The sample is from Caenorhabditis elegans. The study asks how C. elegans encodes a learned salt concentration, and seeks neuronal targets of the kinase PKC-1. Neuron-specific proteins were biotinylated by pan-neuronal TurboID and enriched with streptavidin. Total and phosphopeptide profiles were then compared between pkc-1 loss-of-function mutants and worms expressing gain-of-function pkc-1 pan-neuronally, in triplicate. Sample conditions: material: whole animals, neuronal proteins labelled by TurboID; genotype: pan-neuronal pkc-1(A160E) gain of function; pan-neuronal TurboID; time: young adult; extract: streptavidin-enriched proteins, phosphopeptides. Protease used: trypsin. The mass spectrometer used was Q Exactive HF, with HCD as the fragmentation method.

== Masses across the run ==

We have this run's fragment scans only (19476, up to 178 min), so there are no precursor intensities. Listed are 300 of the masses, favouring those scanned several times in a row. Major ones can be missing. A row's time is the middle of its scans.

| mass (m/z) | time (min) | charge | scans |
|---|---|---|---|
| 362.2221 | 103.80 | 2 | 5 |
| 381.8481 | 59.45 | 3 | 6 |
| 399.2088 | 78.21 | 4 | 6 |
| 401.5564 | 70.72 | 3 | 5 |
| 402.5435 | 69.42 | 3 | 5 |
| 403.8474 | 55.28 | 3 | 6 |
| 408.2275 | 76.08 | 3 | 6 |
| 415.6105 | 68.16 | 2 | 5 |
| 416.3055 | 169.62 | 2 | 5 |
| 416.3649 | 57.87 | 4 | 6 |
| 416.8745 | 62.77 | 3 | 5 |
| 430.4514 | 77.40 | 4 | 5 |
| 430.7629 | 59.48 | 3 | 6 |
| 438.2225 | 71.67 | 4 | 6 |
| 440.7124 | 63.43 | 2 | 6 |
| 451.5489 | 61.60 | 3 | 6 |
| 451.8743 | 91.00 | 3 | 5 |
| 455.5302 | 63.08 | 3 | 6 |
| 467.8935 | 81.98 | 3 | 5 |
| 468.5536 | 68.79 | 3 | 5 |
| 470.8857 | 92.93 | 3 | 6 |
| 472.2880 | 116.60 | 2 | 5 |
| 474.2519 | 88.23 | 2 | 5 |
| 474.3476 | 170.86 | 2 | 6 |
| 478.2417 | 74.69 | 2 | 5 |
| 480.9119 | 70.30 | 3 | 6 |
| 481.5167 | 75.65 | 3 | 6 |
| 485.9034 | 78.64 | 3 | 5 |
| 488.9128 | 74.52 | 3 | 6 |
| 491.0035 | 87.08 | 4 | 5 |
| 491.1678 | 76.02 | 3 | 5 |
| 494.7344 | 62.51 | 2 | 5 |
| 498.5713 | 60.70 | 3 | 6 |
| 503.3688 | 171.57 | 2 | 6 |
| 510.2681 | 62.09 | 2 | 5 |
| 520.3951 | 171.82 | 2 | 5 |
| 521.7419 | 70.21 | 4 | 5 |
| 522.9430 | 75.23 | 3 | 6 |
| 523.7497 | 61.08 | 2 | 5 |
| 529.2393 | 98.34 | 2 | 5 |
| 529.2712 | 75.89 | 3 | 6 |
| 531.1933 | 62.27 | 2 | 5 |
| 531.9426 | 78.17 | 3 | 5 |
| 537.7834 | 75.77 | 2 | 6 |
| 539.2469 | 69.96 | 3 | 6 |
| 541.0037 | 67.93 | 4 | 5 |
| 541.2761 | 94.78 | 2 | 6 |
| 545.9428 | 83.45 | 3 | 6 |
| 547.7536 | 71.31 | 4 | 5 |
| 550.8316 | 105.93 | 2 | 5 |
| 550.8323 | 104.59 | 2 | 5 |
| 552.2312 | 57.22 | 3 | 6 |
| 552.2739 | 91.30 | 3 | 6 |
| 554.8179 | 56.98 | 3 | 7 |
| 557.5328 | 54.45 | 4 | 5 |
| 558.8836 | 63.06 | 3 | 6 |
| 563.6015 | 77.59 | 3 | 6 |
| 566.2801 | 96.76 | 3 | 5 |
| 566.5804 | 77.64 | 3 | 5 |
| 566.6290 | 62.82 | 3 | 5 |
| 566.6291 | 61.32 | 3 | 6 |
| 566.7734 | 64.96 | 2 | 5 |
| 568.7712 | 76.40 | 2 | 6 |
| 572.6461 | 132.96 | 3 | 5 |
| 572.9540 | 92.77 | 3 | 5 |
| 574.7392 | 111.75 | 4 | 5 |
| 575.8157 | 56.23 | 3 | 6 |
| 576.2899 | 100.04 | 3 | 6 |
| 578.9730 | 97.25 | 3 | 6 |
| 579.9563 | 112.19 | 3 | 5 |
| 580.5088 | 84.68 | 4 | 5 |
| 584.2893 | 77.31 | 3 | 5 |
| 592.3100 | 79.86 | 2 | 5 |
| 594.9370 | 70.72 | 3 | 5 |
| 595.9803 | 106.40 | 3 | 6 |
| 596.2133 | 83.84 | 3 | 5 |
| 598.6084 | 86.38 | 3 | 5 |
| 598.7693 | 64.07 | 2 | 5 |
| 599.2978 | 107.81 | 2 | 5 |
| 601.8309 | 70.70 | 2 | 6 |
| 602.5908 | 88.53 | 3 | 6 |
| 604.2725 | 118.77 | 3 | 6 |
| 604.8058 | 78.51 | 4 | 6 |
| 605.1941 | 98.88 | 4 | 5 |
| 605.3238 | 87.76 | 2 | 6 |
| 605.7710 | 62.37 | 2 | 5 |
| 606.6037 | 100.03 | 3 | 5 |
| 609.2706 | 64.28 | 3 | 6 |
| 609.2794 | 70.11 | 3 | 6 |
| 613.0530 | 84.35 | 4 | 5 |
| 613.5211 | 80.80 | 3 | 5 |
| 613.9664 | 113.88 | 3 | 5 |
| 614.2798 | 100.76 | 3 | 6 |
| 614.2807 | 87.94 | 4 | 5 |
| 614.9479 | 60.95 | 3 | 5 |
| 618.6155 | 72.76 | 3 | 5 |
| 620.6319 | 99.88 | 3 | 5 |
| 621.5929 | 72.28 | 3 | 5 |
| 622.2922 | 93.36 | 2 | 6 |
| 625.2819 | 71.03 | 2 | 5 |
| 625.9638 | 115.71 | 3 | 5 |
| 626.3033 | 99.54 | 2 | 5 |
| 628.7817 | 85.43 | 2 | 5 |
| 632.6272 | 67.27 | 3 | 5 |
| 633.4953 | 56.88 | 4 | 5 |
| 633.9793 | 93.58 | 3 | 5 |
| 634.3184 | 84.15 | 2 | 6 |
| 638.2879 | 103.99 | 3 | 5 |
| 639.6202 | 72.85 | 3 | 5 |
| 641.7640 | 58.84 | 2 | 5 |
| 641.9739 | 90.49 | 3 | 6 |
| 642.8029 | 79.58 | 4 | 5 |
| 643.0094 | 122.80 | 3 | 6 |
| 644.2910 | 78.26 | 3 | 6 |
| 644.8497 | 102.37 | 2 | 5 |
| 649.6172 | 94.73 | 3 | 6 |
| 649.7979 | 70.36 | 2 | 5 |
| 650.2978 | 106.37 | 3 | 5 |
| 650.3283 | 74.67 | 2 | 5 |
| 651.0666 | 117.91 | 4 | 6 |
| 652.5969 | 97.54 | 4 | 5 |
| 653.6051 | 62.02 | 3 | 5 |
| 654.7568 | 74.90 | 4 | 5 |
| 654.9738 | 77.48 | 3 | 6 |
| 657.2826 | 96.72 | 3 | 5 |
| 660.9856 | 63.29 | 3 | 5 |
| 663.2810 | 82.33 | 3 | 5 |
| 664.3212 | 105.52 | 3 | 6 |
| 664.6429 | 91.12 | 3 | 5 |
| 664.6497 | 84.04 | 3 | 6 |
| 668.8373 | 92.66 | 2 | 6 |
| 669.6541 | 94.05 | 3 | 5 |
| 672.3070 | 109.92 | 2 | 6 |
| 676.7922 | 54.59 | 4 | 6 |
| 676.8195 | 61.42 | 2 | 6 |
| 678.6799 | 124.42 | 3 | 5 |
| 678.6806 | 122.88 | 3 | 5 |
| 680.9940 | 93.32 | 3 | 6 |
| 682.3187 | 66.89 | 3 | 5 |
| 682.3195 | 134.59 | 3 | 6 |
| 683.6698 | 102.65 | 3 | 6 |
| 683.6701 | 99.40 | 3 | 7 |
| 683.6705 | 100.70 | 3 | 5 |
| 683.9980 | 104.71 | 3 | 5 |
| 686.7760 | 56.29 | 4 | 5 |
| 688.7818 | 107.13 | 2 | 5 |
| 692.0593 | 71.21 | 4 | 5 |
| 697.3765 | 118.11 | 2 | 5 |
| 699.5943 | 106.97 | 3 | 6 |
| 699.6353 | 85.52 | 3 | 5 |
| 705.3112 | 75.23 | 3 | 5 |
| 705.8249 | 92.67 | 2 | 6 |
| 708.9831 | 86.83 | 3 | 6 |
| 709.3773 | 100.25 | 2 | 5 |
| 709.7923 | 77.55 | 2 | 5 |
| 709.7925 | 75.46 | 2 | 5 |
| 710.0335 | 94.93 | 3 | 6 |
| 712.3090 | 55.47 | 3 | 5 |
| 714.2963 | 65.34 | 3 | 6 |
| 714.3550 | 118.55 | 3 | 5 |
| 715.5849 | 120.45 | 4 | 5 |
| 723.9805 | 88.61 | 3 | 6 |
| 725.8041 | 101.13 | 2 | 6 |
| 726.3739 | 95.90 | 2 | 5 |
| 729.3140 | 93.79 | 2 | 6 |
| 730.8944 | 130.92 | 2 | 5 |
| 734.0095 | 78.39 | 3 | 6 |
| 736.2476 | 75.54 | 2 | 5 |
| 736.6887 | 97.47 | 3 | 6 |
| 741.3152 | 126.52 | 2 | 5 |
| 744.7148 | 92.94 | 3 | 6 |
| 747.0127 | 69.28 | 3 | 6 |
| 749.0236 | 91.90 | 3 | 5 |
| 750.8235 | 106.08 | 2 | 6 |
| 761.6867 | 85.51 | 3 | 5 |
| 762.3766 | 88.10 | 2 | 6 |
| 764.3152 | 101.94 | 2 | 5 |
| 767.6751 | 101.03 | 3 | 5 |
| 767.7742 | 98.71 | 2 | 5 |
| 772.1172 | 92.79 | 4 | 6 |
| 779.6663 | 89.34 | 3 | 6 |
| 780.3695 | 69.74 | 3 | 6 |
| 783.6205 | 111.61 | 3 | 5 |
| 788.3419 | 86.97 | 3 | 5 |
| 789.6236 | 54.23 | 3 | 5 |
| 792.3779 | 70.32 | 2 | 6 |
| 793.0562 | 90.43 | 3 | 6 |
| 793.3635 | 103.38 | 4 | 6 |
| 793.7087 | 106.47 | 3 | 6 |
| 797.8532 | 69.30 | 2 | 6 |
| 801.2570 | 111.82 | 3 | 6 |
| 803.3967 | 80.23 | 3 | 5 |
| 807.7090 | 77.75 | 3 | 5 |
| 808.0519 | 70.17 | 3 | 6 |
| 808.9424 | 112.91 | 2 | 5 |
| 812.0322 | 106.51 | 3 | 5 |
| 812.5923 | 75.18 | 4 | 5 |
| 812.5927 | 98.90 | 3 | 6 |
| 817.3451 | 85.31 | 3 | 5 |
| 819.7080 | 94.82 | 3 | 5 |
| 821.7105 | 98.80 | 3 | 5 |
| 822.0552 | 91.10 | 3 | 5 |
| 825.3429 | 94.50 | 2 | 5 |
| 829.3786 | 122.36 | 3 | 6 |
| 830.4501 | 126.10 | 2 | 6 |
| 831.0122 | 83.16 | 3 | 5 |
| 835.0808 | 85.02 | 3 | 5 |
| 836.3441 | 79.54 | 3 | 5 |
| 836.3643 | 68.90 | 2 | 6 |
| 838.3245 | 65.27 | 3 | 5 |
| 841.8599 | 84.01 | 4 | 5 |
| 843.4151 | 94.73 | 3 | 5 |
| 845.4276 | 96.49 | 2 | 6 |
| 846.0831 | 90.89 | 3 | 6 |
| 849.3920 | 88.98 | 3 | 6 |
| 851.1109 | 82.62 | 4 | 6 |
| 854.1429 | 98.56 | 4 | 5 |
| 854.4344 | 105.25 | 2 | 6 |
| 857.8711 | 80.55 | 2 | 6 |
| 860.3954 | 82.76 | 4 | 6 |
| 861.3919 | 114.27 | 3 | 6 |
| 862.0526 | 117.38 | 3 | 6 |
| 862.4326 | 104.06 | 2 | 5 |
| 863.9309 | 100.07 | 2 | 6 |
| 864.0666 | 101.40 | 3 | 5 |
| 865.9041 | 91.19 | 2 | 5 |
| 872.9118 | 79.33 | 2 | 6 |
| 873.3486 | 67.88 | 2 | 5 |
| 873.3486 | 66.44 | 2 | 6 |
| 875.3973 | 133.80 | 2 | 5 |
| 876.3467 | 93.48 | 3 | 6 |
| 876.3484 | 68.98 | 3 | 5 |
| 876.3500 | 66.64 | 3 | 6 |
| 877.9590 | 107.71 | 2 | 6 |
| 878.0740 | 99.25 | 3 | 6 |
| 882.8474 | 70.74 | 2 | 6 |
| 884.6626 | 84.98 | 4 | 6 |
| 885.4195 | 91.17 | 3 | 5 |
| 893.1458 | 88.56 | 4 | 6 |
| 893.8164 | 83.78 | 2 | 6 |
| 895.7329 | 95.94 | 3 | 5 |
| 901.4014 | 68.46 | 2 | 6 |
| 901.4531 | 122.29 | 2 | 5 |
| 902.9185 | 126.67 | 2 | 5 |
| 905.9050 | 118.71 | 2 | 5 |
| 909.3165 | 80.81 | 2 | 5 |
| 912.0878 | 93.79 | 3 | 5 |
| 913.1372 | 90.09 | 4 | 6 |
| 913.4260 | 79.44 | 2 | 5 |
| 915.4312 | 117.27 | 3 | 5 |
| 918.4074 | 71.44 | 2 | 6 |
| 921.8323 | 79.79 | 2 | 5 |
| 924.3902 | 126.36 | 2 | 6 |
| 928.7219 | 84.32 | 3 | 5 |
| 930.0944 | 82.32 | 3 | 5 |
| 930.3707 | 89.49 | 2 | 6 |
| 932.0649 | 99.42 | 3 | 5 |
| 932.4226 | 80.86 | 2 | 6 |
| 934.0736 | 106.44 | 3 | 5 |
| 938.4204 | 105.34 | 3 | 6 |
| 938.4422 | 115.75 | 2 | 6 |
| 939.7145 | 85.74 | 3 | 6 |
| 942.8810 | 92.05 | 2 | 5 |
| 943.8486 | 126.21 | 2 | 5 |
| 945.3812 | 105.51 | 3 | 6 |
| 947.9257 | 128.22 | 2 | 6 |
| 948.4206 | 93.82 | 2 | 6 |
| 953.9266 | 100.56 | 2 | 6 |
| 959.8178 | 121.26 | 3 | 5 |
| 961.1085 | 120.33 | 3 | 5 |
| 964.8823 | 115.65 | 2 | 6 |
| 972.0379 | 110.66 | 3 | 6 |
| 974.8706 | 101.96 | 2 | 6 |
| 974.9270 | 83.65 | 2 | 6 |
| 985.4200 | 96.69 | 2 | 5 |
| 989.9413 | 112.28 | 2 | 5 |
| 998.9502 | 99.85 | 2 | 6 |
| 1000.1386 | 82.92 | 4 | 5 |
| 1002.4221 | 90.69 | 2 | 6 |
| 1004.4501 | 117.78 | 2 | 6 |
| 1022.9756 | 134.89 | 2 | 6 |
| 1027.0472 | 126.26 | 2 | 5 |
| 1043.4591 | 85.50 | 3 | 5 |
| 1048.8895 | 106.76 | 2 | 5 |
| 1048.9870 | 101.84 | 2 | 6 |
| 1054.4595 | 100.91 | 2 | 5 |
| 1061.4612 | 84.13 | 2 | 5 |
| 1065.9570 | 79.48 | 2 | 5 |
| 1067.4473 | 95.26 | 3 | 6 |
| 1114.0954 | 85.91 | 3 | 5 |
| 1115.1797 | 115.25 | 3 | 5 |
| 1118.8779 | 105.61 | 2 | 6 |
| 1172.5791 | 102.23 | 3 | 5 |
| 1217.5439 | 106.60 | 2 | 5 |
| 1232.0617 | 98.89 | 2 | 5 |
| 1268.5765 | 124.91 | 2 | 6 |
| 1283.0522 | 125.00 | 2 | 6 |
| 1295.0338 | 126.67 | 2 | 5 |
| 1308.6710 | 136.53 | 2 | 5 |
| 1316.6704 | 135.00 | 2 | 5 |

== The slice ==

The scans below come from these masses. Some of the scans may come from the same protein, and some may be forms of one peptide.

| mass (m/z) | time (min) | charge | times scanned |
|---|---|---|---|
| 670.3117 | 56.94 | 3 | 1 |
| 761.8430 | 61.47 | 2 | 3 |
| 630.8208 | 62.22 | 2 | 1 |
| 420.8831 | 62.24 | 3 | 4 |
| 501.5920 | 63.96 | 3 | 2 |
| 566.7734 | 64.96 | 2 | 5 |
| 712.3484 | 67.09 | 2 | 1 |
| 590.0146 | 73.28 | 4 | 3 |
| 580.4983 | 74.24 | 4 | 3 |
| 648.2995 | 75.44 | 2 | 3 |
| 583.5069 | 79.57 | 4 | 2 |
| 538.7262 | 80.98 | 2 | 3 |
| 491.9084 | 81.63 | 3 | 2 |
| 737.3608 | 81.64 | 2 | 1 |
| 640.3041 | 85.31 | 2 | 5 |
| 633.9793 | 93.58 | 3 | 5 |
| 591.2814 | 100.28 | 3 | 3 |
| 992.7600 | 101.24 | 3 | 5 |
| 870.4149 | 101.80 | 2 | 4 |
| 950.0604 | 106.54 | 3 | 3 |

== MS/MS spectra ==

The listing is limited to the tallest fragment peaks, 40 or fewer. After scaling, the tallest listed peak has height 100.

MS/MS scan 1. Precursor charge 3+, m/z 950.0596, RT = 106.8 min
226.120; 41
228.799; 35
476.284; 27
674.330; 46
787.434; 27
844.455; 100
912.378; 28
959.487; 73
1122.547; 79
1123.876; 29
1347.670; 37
Candidates, best first:
1) S[Phospho]PTSPDSEFPEC[Carbamidomethyl]SPQYDGPVDLTSR (tentative, 40%)
2) SPTS[Phospho]PDSEFPEC[Carbamidomethyl]SPQYDGPVDLTSR (doubtful, 30%)
3) SPTSPDSEFPEC[Carbamidomethyl]S[Phospho]PQYDGPVDLTSR (doubtful, 10%)
4) SPTSPDS[Phospho]EFPEC[Carbamidomethyl]SPQYDGPVDLTSR (doubtful, 5%)
5) something unlisted (doubtful, 15%)
Annotated peaks for the first candidate: 226.120 = int PQ, 476.284 = y4, 674.330 = y12^2+, 787.434 = y7, 844.455 = y8, 959.487 = y9, 1122.547 = y10, 1347.670 = y12

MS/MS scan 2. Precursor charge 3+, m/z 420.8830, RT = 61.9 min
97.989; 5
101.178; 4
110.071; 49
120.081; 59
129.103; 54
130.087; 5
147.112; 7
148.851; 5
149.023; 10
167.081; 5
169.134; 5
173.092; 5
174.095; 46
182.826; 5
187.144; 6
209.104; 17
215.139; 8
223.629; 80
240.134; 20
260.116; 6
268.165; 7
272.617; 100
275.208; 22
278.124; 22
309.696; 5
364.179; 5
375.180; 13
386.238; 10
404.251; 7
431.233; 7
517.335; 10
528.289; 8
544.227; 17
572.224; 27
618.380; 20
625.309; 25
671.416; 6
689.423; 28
Candidates, best first:
1) HAS[Phospho]PVATLEKK (confident, 99%)
Annotated peaks: 110.071 = imm. H, 129.103 = y1-18, 130.087 = y1-17, 147.112 = y1, 209.104 = b2, 268.165 = int PVA, 275.208 = y2, 278.124 = b3-98, 309.696 = y5^2+, 375.180 = b4-98, 386.238 = y3-18, 404.251 = y3, 517.335 = y4, 544.227 = a5, 572.224 = b5, 618.380 = y5, 671.416 = y6-18, 689.423 = y6

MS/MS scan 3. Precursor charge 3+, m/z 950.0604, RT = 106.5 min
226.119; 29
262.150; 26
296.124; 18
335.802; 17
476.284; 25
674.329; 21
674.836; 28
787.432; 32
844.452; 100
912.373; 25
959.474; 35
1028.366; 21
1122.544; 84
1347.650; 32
Candidates, best first:
1) S[Phospho]PTSPDSEFPEC[Carbamidomethyl]SPQYDGPVDLTSR (tentative, 40%)
2) SPTS[Phospho]PDSEFPEC[Carbamidomethyl]SPQYDGPVDLTSR (doubtful, 30%)
3) SPTSPDS[Phospho]EFPEC[Carbamidomethyl]SPQYDGPVDLTSR (doubtful, 5%)
4) SPTSPDSEFPEC[Carbamidomethyl]S[Phospho]PQYDGPVDLTSR (doubtful, 5%)
5) something unlisted (doubtful, 20%)
Annotated peaks for the first candidate: 226.119 = int PQ, 262.150 = y2, 476.284 = y4, 674.329 = y12^2+, 674.836 = y12^2+ iso1, 787.432 = y7, 844.452 = y8, 959.474 = y9, 1028.366 = b9, 1122.544 = y10, 1347.650 = y12

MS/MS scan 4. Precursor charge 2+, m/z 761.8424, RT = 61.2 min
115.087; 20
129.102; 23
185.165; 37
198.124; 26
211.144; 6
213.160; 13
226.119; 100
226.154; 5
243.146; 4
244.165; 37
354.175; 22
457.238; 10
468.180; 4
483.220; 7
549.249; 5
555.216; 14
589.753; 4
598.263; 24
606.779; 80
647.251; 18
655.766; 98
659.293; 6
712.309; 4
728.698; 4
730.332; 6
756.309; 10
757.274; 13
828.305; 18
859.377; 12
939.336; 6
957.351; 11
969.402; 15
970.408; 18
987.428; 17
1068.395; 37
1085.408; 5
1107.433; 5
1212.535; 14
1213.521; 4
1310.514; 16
Candidates, best first:
1) VLPQQEASDSGS[Phospho]PK (fairly confident, 90%)
2) VLPQQEASDS[Phospho]GSPK (doubtful, 10%)
Annotated peaks for the first candidate: 129.102 = y1-18, 185.165 = a2, 198.124 = int PQ-28, 211.144 = int LP, 213.160 = b2, 226.119 = int PQ, 226.154 = y2-18, 244.165 = y2, 354.175 = int PQQ, 457.238 = y5-98, 468.180 = y4, 483.220 = int PQQE, 555.216 = y5, 606.779 = y12-98^2+, 647.251 = y12-17^2+, 655.766 = y12^2+, 659.293 = y7-98, 712.309 = y13^2+, 730.332 = y8-98, 757.274 = y7, 828.305 = y8, 859.377 = y9-98, 939.336 = y9-18, 957.351 = y9, 987.428 = y10-98, 1068.395 = y10-17, 1085.408 = y10, 1212.535 = y12-98, 1310.514 = y12

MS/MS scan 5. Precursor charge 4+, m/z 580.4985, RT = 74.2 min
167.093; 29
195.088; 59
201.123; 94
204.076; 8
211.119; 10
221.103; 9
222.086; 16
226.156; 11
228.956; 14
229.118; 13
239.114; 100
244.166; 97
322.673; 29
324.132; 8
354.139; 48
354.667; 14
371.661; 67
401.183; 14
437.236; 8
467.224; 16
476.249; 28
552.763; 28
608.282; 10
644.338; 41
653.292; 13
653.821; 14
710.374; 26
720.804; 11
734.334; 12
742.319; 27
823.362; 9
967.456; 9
Candidates, best first:
1) THDLEGTSFEHGEHPAYS[Phospho]PK (confident, 99%)
Annotated peaks: 167.093 = int HG-28, 195.088 = int HG, 201.123 = int DL-28, 211.119 = a2, 221.103 = b2-18, 226.156 = y2-18, 229.118 = int DL, 239.114 = b2, 244.166 = y2, 322.673 = y6-98^2+, 324.132 = int EHG, 354.139 = b3, 371.661 = y6^2+, 467.224 = b4, 476.249 = y4-98, 552.763 = y10-98^2+, 644.338 = y6-98, 653.292 = b6, 720.804 = b13^2+, 734.334 = y13-98^2+, 742.319 = y6, 823.362 = b8-18, 967.456 = y9-98

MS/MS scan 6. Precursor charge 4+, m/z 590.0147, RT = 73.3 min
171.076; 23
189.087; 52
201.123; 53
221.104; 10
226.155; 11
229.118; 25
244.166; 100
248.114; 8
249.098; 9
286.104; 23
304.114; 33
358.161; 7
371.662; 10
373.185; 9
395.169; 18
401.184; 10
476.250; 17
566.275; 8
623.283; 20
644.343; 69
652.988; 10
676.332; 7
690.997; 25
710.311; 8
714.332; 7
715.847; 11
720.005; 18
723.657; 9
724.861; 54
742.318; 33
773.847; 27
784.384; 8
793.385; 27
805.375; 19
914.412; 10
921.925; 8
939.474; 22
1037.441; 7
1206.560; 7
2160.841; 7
Candidates, best first:
1) TSDLEQHPFQHGTHPAYS[Phospho]PK (confident, 99%)
Annotated peaks: 171.076 = b2-18, 189.087 = b2, 201.123 = int DL-28, 226.155 = y2-18, 229.118 = int DL, 244.166 = y2, 286.104 = b3-18, 304.114 = b3, 358.161 = int DLE, 371.662 = y6^2+, 373.185 = int PFQ, 395.169 = int EQH, 476.250 = y4-98, 644.343 = y6-98, 676.332 = y12-98^2+, 723.657 = y18^3+, 724.861 = y13-98^2+, 742.318 = y6, 773.847 = y13^2+, 793.385 = y14-98^2+, 939.474 = y9-98, 1037.441 = y9

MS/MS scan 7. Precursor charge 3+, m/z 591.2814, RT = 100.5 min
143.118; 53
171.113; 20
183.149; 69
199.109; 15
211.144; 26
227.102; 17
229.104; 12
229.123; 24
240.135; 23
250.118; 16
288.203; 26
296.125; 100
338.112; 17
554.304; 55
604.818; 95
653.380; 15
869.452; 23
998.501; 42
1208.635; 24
Candidates, best first:
1) GLS[Phospho]PEPIESEVHEIR (confident, 99%)
Annotated peaks: 143.118 = a2, 171.113 = b2, 183.149 = int PI-28, 199.109 = int PE-28, 211.144 = int PI, 227.102 = int PE, 240.135 = b3-98, 288.203 = y2, 338.112 = b3, 554.304 = y4, 604.818 = y10^2+, 653.380 = y5, 869.452 = y7, 998.501 = y8, 1208.635 = y10

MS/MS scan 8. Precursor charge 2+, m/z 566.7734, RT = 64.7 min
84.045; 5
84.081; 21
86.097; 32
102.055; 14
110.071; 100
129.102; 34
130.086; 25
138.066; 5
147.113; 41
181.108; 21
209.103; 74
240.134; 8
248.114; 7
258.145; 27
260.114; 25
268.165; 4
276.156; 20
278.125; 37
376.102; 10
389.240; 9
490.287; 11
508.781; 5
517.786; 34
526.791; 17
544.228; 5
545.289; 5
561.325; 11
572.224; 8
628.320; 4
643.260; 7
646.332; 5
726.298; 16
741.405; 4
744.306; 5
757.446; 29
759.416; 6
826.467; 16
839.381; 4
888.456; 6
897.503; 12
Compared with scan 2, this peptide measures about 128.09 Da lighter. Recurring here: scan 2's b2, b5 and y1. Moved by the same mass: scan 2's y3 to 276.156 (y2 here), y4 to 389.240 (y3 here), y5 to 490.287 (y4 here), y6 to 561.325 (y5 here).
Candidates, best first:
1) HAS[Phospho]PVATLEK (confident, 99%)
Annotated peaks: 84.045 = imm. E-18, 84.081 = imm. K-17, 86.097 = imm. L/I, 102.055 = imm. E, 110.071 = imm. H, 129.102 = y1-18, 130.086 = y1-17, 147.113 = y1, 181.108 = a2, 209.103 = b2, 258.145 = y2-18, 268.165 = int PVA, 276.156 = y2, 278.125 = b3-98, 376.102 = b3, 389.240 = y3, 490.287 = y4, 517.786 = prec-98^2+, 544.228 = a5, 561.325 = y5, 572.224 = b5, 643.260 = b6, 646.332 = b7-98, 726.298 = b7-18, 744.306 = b7, 757.446 = y7, 759.416 = b8-98, 826.467 = y8-98, 839.381 = b8-18, 888.456 = b9-98, 897.503 = y9-98

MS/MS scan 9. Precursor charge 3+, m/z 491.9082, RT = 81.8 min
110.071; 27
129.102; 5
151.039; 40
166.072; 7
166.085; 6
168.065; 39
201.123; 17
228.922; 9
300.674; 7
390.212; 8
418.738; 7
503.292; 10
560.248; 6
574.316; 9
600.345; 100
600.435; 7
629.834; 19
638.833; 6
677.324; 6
Candidates, best first:
1) VES[Phospho]LEHVPLQSR (confident, 99%)
Annotated peaks: 110.071 = imm. H, 201.123 = a2, 300.674 = y5^2+, 390.212 = y3, 418.738 = y7^2+, 503.292 = y4, 574.316 = y10-98^2+, 600.345 = y5, 638.833 = y11-98^2+, 677.324 = b6-98

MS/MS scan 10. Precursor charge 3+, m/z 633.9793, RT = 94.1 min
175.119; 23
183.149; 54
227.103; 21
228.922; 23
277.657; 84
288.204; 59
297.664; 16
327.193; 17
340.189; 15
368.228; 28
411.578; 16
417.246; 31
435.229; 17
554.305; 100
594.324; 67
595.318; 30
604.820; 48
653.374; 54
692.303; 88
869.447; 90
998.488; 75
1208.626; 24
Against scan 7, the neutral mass is about 128.09 Da heavier. Shared peaks include scan 7's y2, y4, y5, y7, y8, y10 and y10^2+.
Candidates, best first:
1) KGLS[Phospho]PEPIESEVHEIR (confident, 99%)
Annotated peaks: 175.119 = y1, 227.103 = int PE, 277.657 = y4^2+, 288.204 = y2, 297.664 = b6-98^2+, 327.193 = y5^2+, 340.189 = int EPI, 368.228 = b4-98, 417.246 = y3, 435.229 = y7^2+, 554.305 = y4, 594.324 = b6-98, 604.820 = y10^2+, 653.374 = y5, 692.303 = b6, 869.447 = y7, 998.488 = y8, 1208.626 = y10

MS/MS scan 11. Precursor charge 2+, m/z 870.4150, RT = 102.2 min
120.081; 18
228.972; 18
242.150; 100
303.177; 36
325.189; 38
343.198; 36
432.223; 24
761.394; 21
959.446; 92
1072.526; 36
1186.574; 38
Candidates, best first:
1) LQTLNLT[Phospho]DSELEQR (fairly confident, 90%)
2) LQTLNLTDS[Phospho]ELEQR (doubtful, 5%)
Annotated peaks for the first candidate: 242.150 = b2, 303.177 = y2, 325.189 = b3-18, 343.198 = b3, 432.223 = y3, 959.446 = y8-98, 1072.526 = y9-98, 1186.574 = y10-98

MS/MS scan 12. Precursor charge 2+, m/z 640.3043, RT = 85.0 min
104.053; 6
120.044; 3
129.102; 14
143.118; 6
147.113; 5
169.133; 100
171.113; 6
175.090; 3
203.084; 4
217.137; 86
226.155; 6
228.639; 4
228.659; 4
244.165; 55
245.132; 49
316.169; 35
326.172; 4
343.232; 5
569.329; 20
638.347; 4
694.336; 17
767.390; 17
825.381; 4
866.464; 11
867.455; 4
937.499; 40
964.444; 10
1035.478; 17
Candidates, best first:
1) LMAVES[Phospho]PEVPK (confident, 99%)
Annotated peaks: 104.053 = imm. M, 129.102 = y1-18, 143.118 = int AV-28, 147.113 = y1, 171.113 = int AV, 175.090 = int MA-28, 203.084 = int MA, 217.137 = a2, 226.155 = y2-18, 244.165 = y2, 245.132 = b2, 316.169 = b3, 326.172 = int PEV, 343.232 = y3, 569.329 = y5, 638.347 = y6-98, 767.390 = y7-98, 866.464 = y8-98, 937.499 = y9-98, 964.444 = y8, 1035.478 = y9

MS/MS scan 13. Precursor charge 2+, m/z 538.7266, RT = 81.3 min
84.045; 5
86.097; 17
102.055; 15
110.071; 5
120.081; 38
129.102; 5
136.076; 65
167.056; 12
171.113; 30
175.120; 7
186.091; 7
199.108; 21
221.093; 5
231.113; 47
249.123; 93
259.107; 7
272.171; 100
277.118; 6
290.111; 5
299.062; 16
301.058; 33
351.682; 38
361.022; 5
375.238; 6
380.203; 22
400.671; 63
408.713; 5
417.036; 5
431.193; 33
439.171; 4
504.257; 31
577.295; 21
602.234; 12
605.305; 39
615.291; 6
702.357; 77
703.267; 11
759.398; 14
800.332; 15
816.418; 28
Candidates, best first:
1) EFPTYS[Phospho]PR (confident, 99%)
Annotated peaks: 84.045 = imm. E-18, 102.055 = a1, 120.081 = imm. F, 136.076 = imm. Y, 171.113 = int PT-28, 175.120 = y1, 199.108 = int PT, 249.123 = a2, 259.107 = b2-18, 272.171 = y2, 277.118 = b2, 351.682 = y6-98^2+, 400.671 = y6^2+, 439.171 = y3, 504.257 = y4-98, 602.234 = y4, 605.305 = y5-98, 702.357 = y6-98, 800.332 = y6

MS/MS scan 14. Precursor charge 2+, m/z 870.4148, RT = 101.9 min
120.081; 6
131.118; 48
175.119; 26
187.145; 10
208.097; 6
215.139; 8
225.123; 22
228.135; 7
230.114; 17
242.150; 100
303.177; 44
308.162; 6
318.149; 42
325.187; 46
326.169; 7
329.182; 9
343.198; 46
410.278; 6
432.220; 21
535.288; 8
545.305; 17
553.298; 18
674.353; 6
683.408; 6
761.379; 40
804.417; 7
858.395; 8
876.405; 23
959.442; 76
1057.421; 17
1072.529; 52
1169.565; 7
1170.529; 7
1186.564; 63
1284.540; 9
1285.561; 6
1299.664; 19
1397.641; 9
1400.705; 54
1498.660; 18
Same precursor as scan 11 and at about the same time. The peaks in common include that scan's b2, b3, y2 and y3.
Candidates, best first:
1) LQTLNLT[Phospho]DSELEQR (confident, 99%)
Annotated peaks: 175.119 = y1, 187.145 = int TL-28, 215.139 = int TL, 225.123 = b2-17, 228.135 = int LN, 230.114 = int QT, 242.150 = b2, 303.177 = y2, 325.187 = b3-18, 326.169 = b3-17, 329.182 = int TLN, 343.198 = b3, 432.220 = y3, 545.305 = y4, 553.298 = b5-17, 674.353 = y5, 683.408 = b6, 761.379 = y6, 858.395 = y7-18, 876.405 = y7, 959.442 = y8-98, 1057.421 = y8, 1072.529 = y9-98, 1186.564 = y10-98, 1284.540 = y10, 1299.664 = y11-98, 1397.641 = y11, 1400.705 = y12-98

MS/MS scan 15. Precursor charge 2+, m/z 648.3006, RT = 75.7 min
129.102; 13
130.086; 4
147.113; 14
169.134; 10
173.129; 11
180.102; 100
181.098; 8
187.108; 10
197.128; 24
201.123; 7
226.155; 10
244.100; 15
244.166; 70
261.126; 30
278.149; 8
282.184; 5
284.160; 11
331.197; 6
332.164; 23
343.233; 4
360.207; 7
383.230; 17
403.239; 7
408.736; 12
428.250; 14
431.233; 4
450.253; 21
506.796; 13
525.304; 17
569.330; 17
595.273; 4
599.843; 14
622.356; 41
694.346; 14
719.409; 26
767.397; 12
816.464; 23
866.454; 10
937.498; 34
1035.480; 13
Relative to scan 12, this peptide measures about 15.99 Da heavier. The peaks in common include that scan's y1, y2, y3, y5 and y9. Moved by the same mass: scan 12's b2 to 261.126, b3 to 332.164.
Candidates, best first:
1) LM[Oxidation]AVES[Phospho]PEVPK (confident, 99%)
Annotated peaks: 129.102 = y1-18, 130.086 = y1-17, 147.113 = y1, 197.128 = b2-64, 226.155 = y2-18, 244.166 = y2, 261.126 = b2, 332.164 = b3, 343.233 = y3, 403.239 = a4, 431.233 = b4, 569.330 = y5, 767.397 = y7-98, 866.454 = y8-98, 937.498 = y9-98, 1035.480 = y9

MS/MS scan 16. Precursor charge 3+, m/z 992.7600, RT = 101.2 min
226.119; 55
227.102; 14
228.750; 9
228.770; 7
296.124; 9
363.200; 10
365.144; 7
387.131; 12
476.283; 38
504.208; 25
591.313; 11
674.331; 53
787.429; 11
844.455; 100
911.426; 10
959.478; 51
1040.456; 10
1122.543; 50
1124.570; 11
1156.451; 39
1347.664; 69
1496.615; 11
Candidates, best first:
1) KSPTS[Phospho]PDSEFPEC[Carbamidomethyl]SPQYDGPVDLTSR (tentative, 40%)
2) KS[Phospho]PTSPDSEFPEC[Carbamidomethyl]SPQYDGPVDLTSR (doubtful, 35%)
3) KSPTSPDS[Phospho]EFPEC[Carbamidomethyl]SPQYDGPVDLTSR (doubtful, 10%)
4) KSPT[Phospho]SPDSEFPEC[Carbamidomethyl]SPQYDGPVDLTSR (doubtful, 5%)
Annotated peaks for the first candidate: 226.119 = int PQ, 227.102 = int PE, 363.200 = y3, 387.131 = int PEC[Carbamidomethyl], 476.283 = y4, 504.208 = int PQYD, 591.313 = y5, 674.331 = y12^2+, 787.429 = y7, 844.455 = y8, 959.478 = y9, 1040.456 = y18-17^2+, 1122.543 = y10, 1156.451 = b10, 1347.664 = y12

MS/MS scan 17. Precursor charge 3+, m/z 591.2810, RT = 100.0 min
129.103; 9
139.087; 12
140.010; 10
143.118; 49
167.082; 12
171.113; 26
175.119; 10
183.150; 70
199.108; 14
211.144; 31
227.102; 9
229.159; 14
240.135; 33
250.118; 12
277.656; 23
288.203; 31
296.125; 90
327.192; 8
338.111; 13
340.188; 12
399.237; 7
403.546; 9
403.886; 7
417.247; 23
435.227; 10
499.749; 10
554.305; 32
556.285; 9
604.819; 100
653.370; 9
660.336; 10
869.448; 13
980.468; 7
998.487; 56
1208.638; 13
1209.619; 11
The same precursor as scan 7. Recurring here: that scan's b3, y2, y4, y5, y7, y8, y10 and y10^2+.
Candidates, best first:
1) GLS[Phospho]PEPIESEVHEIR (confident, 99%)
Annotated peaks: 143.118 = a2, 171.113 = b2, 175.119 = y1, 183.150 = int PI-28, 199.108 = int PE-28, 211.144 = int PI, 227.102 = int PE, 240.135 = b3-98, 277.656 = y4^2+, 288.203 = y2, 327.192 = y5^2+, 338.111 = b3, 340.188 = int EPI, 399.237 = y3-18, 417.247 = y3, 435.227 = y7^2+, 499.749 = y8^2+, 554.305 = y4, 556.285 = y9^2+, 604.819 = y10^2+, 653.370 = y5, 660.336 = y11-18^2+, 869.448 = y7, 998.487 = y8, 1208.638 = y10

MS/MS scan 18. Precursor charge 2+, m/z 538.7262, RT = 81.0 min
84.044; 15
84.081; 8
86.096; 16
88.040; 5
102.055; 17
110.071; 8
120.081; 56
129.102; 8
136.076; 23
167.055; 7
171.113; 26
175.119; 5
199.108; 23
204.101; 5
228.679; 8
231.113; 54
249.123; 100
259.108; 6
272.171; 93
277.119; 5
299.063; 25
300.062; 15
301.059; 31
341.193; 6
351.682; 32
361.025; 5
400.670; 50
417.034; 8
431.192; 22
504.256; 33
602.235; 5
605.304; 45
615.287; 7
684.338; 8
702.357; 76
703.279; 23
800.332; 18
Same precursor as scan 13 and at about the same time. Recurring here: that scan's b2, y1, y2, y4, y6 and y6^2+.
Candidates, best first:
1) EFPTYS[Phospho]PR (confident, 99%)
Annotated peaks: 84.044 = imm. E-18, 102.055 = a1, 120.081 = imm. F, 136.076 = imm. Y, 171.113 = int PT-28, 175.119 = y1, 199.108 = int PT, 249.123 = a2, 259.108 = b2-18, 272.171 = y2, 277.119 = b2, 341.193 = y3-98, 351.682 = y6-98^2+, 400.670 = y6^2+, 504.256 = y4-98, 602.235 = y4, 605.304 = y5-98, 702.357 = y6-98, 703.279 = y5, 800.332 = y6

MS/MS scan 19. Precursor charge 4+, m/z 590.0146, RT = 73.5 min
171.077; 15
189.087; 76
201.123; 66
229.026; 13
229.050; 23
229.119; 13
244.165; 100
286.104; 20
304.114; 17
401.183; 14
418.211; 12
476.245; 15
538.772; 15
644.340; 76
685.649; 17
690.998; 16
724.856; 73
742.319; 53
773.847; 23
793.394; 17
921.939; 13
The same precursor as scan 6 and at about the same time. Shared peaks include scan 6's b2, b3, y2, y6 and y13^2+.
Candidates, best first:
1) TSDLEQHPFQHGTHPAYS[Phospho]PK (fairly confident, 90%)
Annotated peaks: 171.077 = b2-18, 189.087 = b2, 201.123 = int DL-28, 229.119 = int DL, 244.165 = y2, 286.104 = b3-18, 304.114 = b3, 538.772 = y10-98^2+, 644.340 = y6-98, 724.856 = y13-98^2+, 742.319 = y6, 773.847 = y13^2+, 793.394 = y14-98^2+, 921.939 = y16-98^2+

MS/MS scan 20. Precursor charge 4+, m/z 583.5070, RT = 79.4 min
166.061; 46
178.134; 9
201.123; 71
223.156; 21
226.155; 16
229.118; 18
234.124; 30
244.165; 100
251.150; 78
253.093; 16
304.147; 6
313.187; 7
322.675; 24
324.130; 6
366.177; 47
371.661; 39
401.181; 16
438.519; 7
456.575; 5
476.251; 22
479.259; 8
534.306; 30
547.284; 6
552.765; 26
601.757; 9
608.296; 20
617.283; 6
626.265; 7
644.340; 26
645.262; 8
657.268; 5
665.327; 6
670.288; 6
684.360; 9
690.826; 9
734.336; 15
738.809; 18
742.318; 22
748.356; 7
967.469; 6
Candidates, best first:
1) IHDLEGTSFEHGEHPAYS[Phospho]PK (confident, 99%)
Annotated peaks: 201.123 = int DL-28, 223.156 = a2, 226.155 = y2-18, 229.118 = int DL, 244.165 = y2, 251.150 = b2, 253.093 = int HD, 313.187 = y3-98, 322.675 = y6-98^2+, 324.130 = int EHG, 366.177 = b3, 371.661 = y6^2+, 476.251 = y4-98, 479.259 = b4, 547.284 = y5-98, 552.765 = y10-98^2+, 601.757 = y10^2+, 608.296 = b5, 617.283 = y11-98^2+, 644.340 = y6-98, 645.262 = y5, 657.268 = y11-18^2+, 665.327 = b6, 690.826 = y12-98^2+, 734.336 = y13-98^2+, 742.318 = y6, 748.356 = b7-18, 967.469 = y9-98

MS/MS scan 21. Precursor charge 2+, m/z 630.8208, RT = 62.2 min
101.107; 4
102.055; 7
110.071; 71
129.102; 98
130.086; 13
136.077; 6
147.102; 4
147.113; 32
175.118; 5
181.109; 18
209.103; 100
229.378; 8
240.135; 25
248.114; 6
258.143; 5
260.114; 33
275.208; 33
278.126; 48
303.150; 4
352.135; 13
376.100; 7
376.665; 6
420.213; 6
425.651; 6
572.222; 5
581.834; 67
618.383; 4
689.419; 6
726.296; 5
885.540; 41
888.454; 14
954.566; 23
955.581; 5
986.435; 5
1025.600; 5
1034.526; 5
The same neutral mass as scan 2, in a different charge state and at about the same time. The peaks in common include that scan's b2, b5, y1, y2, y5 and y6.
Candidates, best first:
1) HAS[Phospho]PVATLEKK (confident, 99%)
Annotated peaks: 101.107 = imm. K, 102.055 = imm. E, 110.071 = imm. H, 129.102 = y1-18, 130.086 = y1-17, 147.113 = y1, 181.109 = a2, 209.103 = b2, 240.135 = int EK-18, 258.143 = int EK, 275.208 = y2, 278.126 = b3-98, 376.100 = b3, 572.222 = b5, 581.834 = prec-98^2+, 618.383 = y5, 689.419 = y6, 726.296 = b7-18, 885.540 = y8, 888.454 = b9-98, 954.566 = y9-98, 986.435 = b9, 1025.600 = y10-98, 1034.526 = y9-18

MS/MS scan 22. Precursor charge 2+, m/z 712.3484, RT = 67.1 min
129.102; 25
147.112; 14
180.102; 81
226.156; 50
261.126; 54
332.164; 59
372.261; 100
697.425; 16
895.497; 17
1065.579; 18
Compared with scan 15, this peptide measures about 128.10 Da heavier. Shared peaks include that scan's b2, b3 and y1. Shifted by that mass: scan 15's y2 to 372.261 (y3 here), y5 to 697.425 (y6 here).
Candidates, best first:
1) LM[Oxidation]AVES[Phospho]PEVPKK (confident, 99%)
Annotated peaks: 129.102 = y1-18, 147.112 = y1, 226.156 = int PK, 261.126 = b2, 332.164 = b3, 372.261 = y3, 697.425 = y6, 895.497 = y8-98

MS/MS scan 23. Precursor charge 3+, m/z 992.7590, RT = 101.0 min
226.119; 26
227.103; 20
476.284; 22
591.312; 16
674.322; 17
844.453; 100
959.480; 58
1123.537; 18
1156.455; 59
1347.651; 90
Candidates, best first:
1) KSPTS[Phospho]PDSEFPEC[Carbamidomethyl]SPQYDGPVDLTSR (doubtful, 25%)
2) KS[Phospho]PTSPDSEFPEC[Carbamidomethyl]SPQYDGPVDLTSR (doubtful, 25%)
3) KSPTSPDS[Phospho]EFPEC[Carbamidomethyl]SPQYDGPVDLTSR (doubtful, 5%)
4) something unlisted (tentative, 45%)
Annotated peaks for the first candidate: 226.119 = int PQ, 227.103 = int PE, 476.284 = y4, 591.312 = y5, 674.322 = y12^2+, 844.453 = y8, 959.480 = y9, 1156.455 = b10, 1347.651 = y12

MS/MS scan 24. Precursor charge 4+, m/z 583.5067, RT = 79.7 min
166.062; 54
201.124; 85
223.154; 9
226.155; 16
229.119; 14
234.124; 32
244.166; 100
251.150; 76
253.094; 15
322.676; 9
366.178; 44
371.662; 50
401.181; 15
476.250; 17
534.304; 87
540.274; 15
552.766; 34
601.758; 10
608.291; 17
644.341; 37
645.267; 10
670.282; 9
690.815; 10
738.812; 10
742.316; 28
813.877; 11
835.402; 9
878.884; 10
Same precursor as scan 20 and at about the same time. Shared peaks include that scan's b2, b3, y2, y5, y6, y6^2+ and y10^2+.
Candidates, best first:
1) IHDLEGTSFEHGEHPAYS[Phospho]PK (fairly confident, 90%)
Annotated peaks: 201.124 = int DL-28, 223.154 = a2, 226.155 = y2-18, 229.119 = int DL, 244.166 = y2, 251.150 = b2, 253.094 = int HD, 322.676 = y6-98^2+, 366.178 = b3, 371.662 = y6^2+, 476.250 = y4-98, 552.766 = y10-98^2+, 601.758 = y10^2+, 644.341 = y6-98, 645.267 = y5, 690.815 = y12-98^2+, 742.316 = y6, 835.402 = b8-18

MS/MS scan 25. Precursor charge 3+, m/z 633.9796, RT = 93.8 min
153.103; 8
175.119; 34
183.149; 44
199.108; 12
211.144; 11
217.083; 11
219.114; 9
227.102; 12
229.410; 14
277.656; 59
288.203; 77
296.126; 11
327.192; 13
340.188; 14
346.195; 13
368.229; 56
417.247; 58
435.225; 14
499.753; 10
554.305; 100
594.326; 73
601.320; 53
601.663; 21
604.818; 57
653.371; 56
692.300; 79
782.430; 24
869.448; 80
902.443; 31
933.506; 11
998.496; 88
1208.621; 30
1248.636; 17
Same precursor as scan 10 and at about the same time. Shared peaks include scan 10's y4^2+, y5, y5^2+, y7, y7^2+, y8, y10 and y10^2+.
Candidates, best first:
1) KGLS[Phospho]PEPIESEVHEIR (confident, 99%)
Annotated peaks: 175.119 = y1, 183.149 = int PI-28, 199.108 = int PE-28, 211.144 = int PI, 217.083 = int ES, 227.102 = int PE, 277.656 = y4^2+, 288.203 = y2, 327.192 = y5^2+, 340.188 = int EPI, 346.195 = b7-98^2+, 368.229 = b4-98, 417.247 = y3, 435.225 = y7^2+, 499.753 = y8^2+, 554.305 = y4, 594.326 = b6-98, 601.320 = prec-98^3+, 604.818 = y10^2+, 653.371 = y5, 692.300 = b6, 782.430 = y6, 869.448 = y7, 902.443 = b8, 933.506 = b9-98, 998.496 = y8, 1208.621 = y10, 1248.636 = b12-98

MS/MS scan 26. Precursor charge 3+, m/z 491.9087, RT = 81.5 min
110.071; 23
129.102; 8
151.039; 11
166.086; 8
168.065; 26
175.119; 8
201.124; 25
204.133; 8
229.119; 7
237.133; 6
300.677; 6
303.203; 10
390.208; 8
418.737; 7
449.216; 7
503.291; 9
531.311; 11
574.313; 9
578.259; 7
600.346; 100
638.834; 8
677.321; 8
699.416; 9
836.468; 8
Same precursor as scan 9 and at about the same time. Recurring here: that scan's y3, y4, y5, y5^2+ and y7^2+.
Candidates, best first:
1) VES[Phospho]LEHVPLQSR (confident, 99%)
Annotated peaks: 110.071 = imm. H, 175.119 = y1, 201.124 = a2, 229.119 = b2, 237.133 = int HV, 300.677 = y5^2+, 390.208 = y3, 418.737 = y7^2+, 503.291 = y4, 574.313 = y10-98^2+, 600.346 = y5, 638.834 = y11-98^2+, 677.321 = b6-98, 699.416 = y6, 836.468 = y7

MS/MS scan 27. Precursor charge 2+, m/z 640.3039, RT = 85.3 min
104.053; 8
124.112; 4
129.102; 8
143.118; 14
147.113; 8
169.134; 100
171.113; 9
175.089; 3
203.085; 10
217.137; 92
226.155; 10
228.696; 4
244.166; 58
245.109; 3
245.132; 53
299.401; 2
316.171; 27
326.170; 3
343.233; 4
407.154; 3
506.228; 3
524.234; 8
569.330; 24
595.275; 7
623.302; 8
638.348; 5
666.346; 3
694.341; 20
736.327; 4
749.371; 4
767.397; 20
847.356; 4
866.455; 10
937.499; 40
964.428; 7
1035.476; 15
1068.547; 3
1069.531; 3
Same precursor as scan 12 and at about the same time. Shared peaks include that scan's b2, b3, y1, y2, y3, y5 and y9.
Candidates, best first:
1) LMAVES[Phospho]PEVPK (confident, 99%)
Annotated peaks: 104.053 = imm. M, 129.102 = y1-18, 143.118 = int AV-28, 147.113 = y1, 171.113 = int AV, 175.089 = int MA-28, 203.085 = int MA, 217.137 = a2, 226.155 = y2-18, 244.166 = y2, 245.132 = b2, 316.171 = b3, 326.170 = int PEV, 343.233 = y3, 569.330 = y5, 638.348 = y6-98, 736.327 = y6, 767.397 = y7-98, 847.356 = y7-18, 866.455 = y8-98, 937.499 = y9-98, 1035.476 = y9, 1068.547 = y10-98

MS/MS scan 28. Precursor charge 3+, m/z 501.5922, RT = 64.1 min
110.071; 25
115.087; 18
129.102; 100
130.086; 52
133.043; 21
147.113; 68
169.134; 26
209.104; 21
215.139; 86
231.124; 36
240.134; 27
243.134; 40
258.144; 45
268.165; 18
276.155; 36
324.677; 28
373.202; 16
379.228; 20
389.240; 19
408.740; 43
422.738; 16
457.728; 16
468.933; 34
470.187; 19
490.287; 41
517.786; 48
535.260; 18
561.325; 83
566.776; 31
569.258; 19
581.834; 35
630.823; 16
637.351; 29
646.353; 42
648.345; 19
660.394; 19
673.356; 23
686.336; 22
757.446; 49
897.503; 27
Relative to scan 8, the neutral mass is about 370.22 Da heavier. Shared peaks include that scan's y1, y2, y3, y4, y5 and y7.
Candidates, best first:
1) IEKHAS[Phospho]PVATLEK (confident, 99%)
Annotated peaks: 110.071 = imm. H, 129.102 = y1-18, 130.086 = y1-17, 147.113 = y1, 209.104 = int HA, 215.139 = a2, 243.134 = b2, 258.144 = y2-18, 268.165 = int PVA, 276.155 = y2, 324.677 = b6-98^2+, 373.202 = b7-98^2+, 379.228 = y7^2+, 389.240 = y3, 422.738 = b8-98^2+, 468.933 = prec-98^3+, 490.287 = y4, 517.786 = y10-98^2+, 561.325 = y5, 566.776 = y10^2+, 581.834 = y11-98^2+, 630.823 = y11^2+, 646.353 = y12-98^2+, 648.345 = b6-98, 660.394 = y6, 686.336 = y12-18^2+, 757.446 = y7, 897.503 = y9-98

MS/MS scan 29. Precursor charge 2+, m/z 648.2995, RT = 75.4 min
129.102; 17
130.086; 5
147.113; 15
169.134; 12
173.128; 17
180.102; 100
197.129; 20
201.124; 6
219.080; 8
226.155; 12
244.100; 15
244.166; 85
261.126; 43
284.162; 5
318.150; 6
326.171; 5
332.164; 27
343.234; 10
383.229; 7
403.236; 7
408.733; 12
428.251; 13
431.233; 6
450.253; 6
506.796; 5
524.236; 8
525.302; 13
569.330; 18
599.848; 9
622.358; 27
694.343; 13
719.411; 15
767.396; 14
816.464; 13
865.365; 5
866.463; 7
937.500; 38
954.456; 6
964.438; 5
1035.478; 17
The same precursor as scan 15 and at about the same time. Recurring here: that scan's b2, b3, b4, y1, y2, y3, y5 and y9.
Candidates, best first:
1) LM[Oxidation]AVES[Phospho]PEVPK (confident, 99%)
Annotated peaks: 129.102 = y1-18, 130.086 = y1-17, 147.113 = y1, 197.129 = b2-64, 219.080 = int M[Oxidation]A, 226.155 = y2-18, 244.166 = y2, 261.126 = b2, 318.150 = int M[Oxidation]AV, 326.171 = int PEV, 332.164 = b3, 343.234 = y3, 403.236 = a4, 431.233 = b4, 569.330 = y5, 767.396 = y7-98, 865.365 = y7, 866.463 = y8-98, 937.500 = y9-98, 954.456 = b9-98, 964.438 = y8, 1035.478 = y9

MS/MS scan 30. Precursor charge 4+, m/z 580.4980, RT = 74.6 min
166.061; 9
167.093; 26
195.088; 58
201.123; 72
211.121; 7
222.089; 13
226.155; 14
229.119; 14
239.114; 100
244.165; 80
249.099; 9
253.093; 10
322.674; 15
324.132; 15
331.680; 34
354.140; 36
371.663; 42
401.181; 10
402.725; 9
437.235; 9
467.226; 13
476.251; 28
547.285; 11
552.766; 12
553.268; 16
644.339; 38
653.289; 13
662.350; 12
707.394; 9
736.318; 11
Same precursor as scan 5 and at about the same time. Recurring here: that scan's b2, b3, b4, b6, y2 and y6^2+.
Candidates, best first:
1) THDLEGTSFEHGEHPAYS[Phospho]PK (fairly confident, 90%)
Annotated peaks: 167.093 = int HG-28, 195.088 = int HG, 201.123 = int DL-28, 211.121 = a2, 226.155 = y2-18, 229.119 = int DL, 239.114 = b2, 244.165 = y2, 253.093 = int HD, 322.674 = y6-98^2+, 324.132 = int EHG, 354.140 = b3, 371.663 = y6^2+, 467.226 = b4, 476.251 = y4-98, 547.285 = y5-98, 552.766 = y10-98^2+, 553.268 = y10-98^2+ iso1, 644.339 = y6-98, 653.289 = b6

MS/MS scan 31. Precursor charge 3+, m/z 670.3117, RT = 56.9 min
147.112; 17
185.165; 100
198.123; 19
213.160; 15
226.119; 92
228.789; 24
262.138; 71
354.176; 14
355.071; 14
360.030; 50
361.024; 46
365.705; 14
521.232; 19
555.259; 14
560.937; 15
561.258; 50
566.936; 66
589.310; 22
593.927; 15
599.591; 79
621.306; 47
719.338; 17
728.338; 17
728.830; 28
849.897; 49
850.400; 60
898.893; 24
Candidates, best first:
1) VLPQQEASDSGS[Phospho]PKKDDK (tentative, 55%)
2) VLPQQEASDS[Phospho]GSPKKDDK (doubtful, 30%)
3) something unlisted (doubtful, 15%)
Annotated peaks for the first candidate: 147.112 = y1, 185.165 = a2, 213.160 = b2, 262.138 = y2, 354.176 = int PQQ, 365.705 = y6^2+, 521.232 = y9^2+, 599.591 = y16^3+, 849.897 = y16-98^2+, 850.400 = y16-98^2+ iso1, 898.893 = y16^2+

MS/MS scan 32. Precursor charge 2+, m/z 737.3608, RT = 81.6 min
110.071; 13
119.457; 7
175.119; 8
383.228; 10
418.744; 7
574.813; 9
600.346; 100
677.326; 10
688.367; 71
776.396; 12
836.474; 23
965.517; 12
Same neutral mass as scan 26, at another charge and at about the same time. The peaks in common include scan 26's y1, y5, y7 and y7^2+.
Candidates, best first:
1) VES[Phospho]LEHVPLQSR (fairly confident, 90%)
Annotated peaks: 110.071 = imm. H, 175.119 = y1, 418.744 = y7^2+, 600.346 = y5, 677.326 = b6-98, 688.367 = prec-98^2+, 776.396 = b7-98, 836.474 = y7, 965.517 = y8

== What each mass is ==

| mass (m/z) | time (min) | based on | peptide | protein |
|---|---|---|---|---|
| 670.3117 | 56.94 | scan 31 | VLPQQEASDSGS[Phospho]PKKDDK (site uncertain) | frm-1 |
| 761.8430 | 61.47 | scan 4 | VLPQQEASDSGS[Phospho]PK (site uncertain) | frm-1 |
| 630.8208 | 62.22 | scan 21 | HAS[Phospho]PVATLEKK | frm-1 |
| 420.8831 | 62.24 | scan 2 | HAS[Phospho]PVATLEKK | frm-1 |
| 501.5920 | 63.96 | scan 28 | IEKHAS[Phospho]PVATLEK | frm-1 |
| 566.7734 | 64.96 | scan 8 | HAS[Phospho]PVATLEK | frm-1 |
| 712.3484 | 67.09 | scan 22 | LM[Oxidation]AVES[Phospho]PEVPKK | frm-1 |
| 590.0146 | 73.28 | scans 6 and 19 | TSDLEQHPFQHGTHPAYS[Phospho]PK | frm-1 |
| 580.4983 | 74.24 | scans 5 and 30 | THDLEGTSFEHGEHPAYS[Phospho]PK | frm-1 |
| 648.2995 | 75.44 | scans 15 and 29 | LM[Oxidation]AVES[Phospho]PEVPK | frm-1 |
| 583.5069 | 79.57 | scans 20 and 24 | IHDLEGTSFEHGEHPAYS[Phospho]PK | frm-1 |
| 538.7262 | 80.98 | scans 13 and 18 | EFPTYS[Phospho]PR | frm-1 |
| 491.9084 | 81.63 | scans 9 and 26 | VES[Phospho]LEHVPLQSR | frm-1 |
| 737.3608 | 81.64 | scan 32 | VES[Phospho]LEHVPLQSR | frm-1 |
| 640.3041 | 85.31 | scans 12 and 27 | LMAVES[Phospho]PEVPK | frm-1 |
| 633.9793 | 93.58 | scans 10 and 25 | KGLS[Phospho]PEPIESEVHEIR | frm-1 |
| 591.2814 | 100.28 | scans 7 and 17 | GLS[Phospho]PEPIESEVHEIR | frm-1 |
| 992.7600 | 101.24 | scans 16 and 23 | KSPTS[Phospho]PDSEFPEC[Carbamidomethyl]SPQYDGPVDLTSR (site uncertain) | frm-1 |
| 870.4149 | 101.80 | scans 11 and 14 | LQTLNLT[Phospho]DSELEQR | frm-1 |
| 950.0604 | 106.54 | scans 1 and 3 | S[Phospho]PTSPDSEFPEC[Carbamidomethyl]SPQYDGPVDLTSR (site uncertain) | frm-1 |

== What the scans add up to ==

- Scans 1, 2, 3, 4, 5, 6, 7, 8, 9, 10, 11, 12, 13, 14, 15, 16, 17, 18, 19, 20, 21, 22, 24, 25, 26, 27, 28, 29, 30, 31 and 32: 17 peptides of Moesin/ezrin/radixin homolog 1 (frm-1, G5EEG8). These scans cover residues 371-384, 897-908, 1057-1076, 1342-1355, 1447-1466, 1853-1872, 3574-3589, 3627-3652, 3775-3792 and 3828-3847 of its 4648 residues. Scan 23 may belong here too.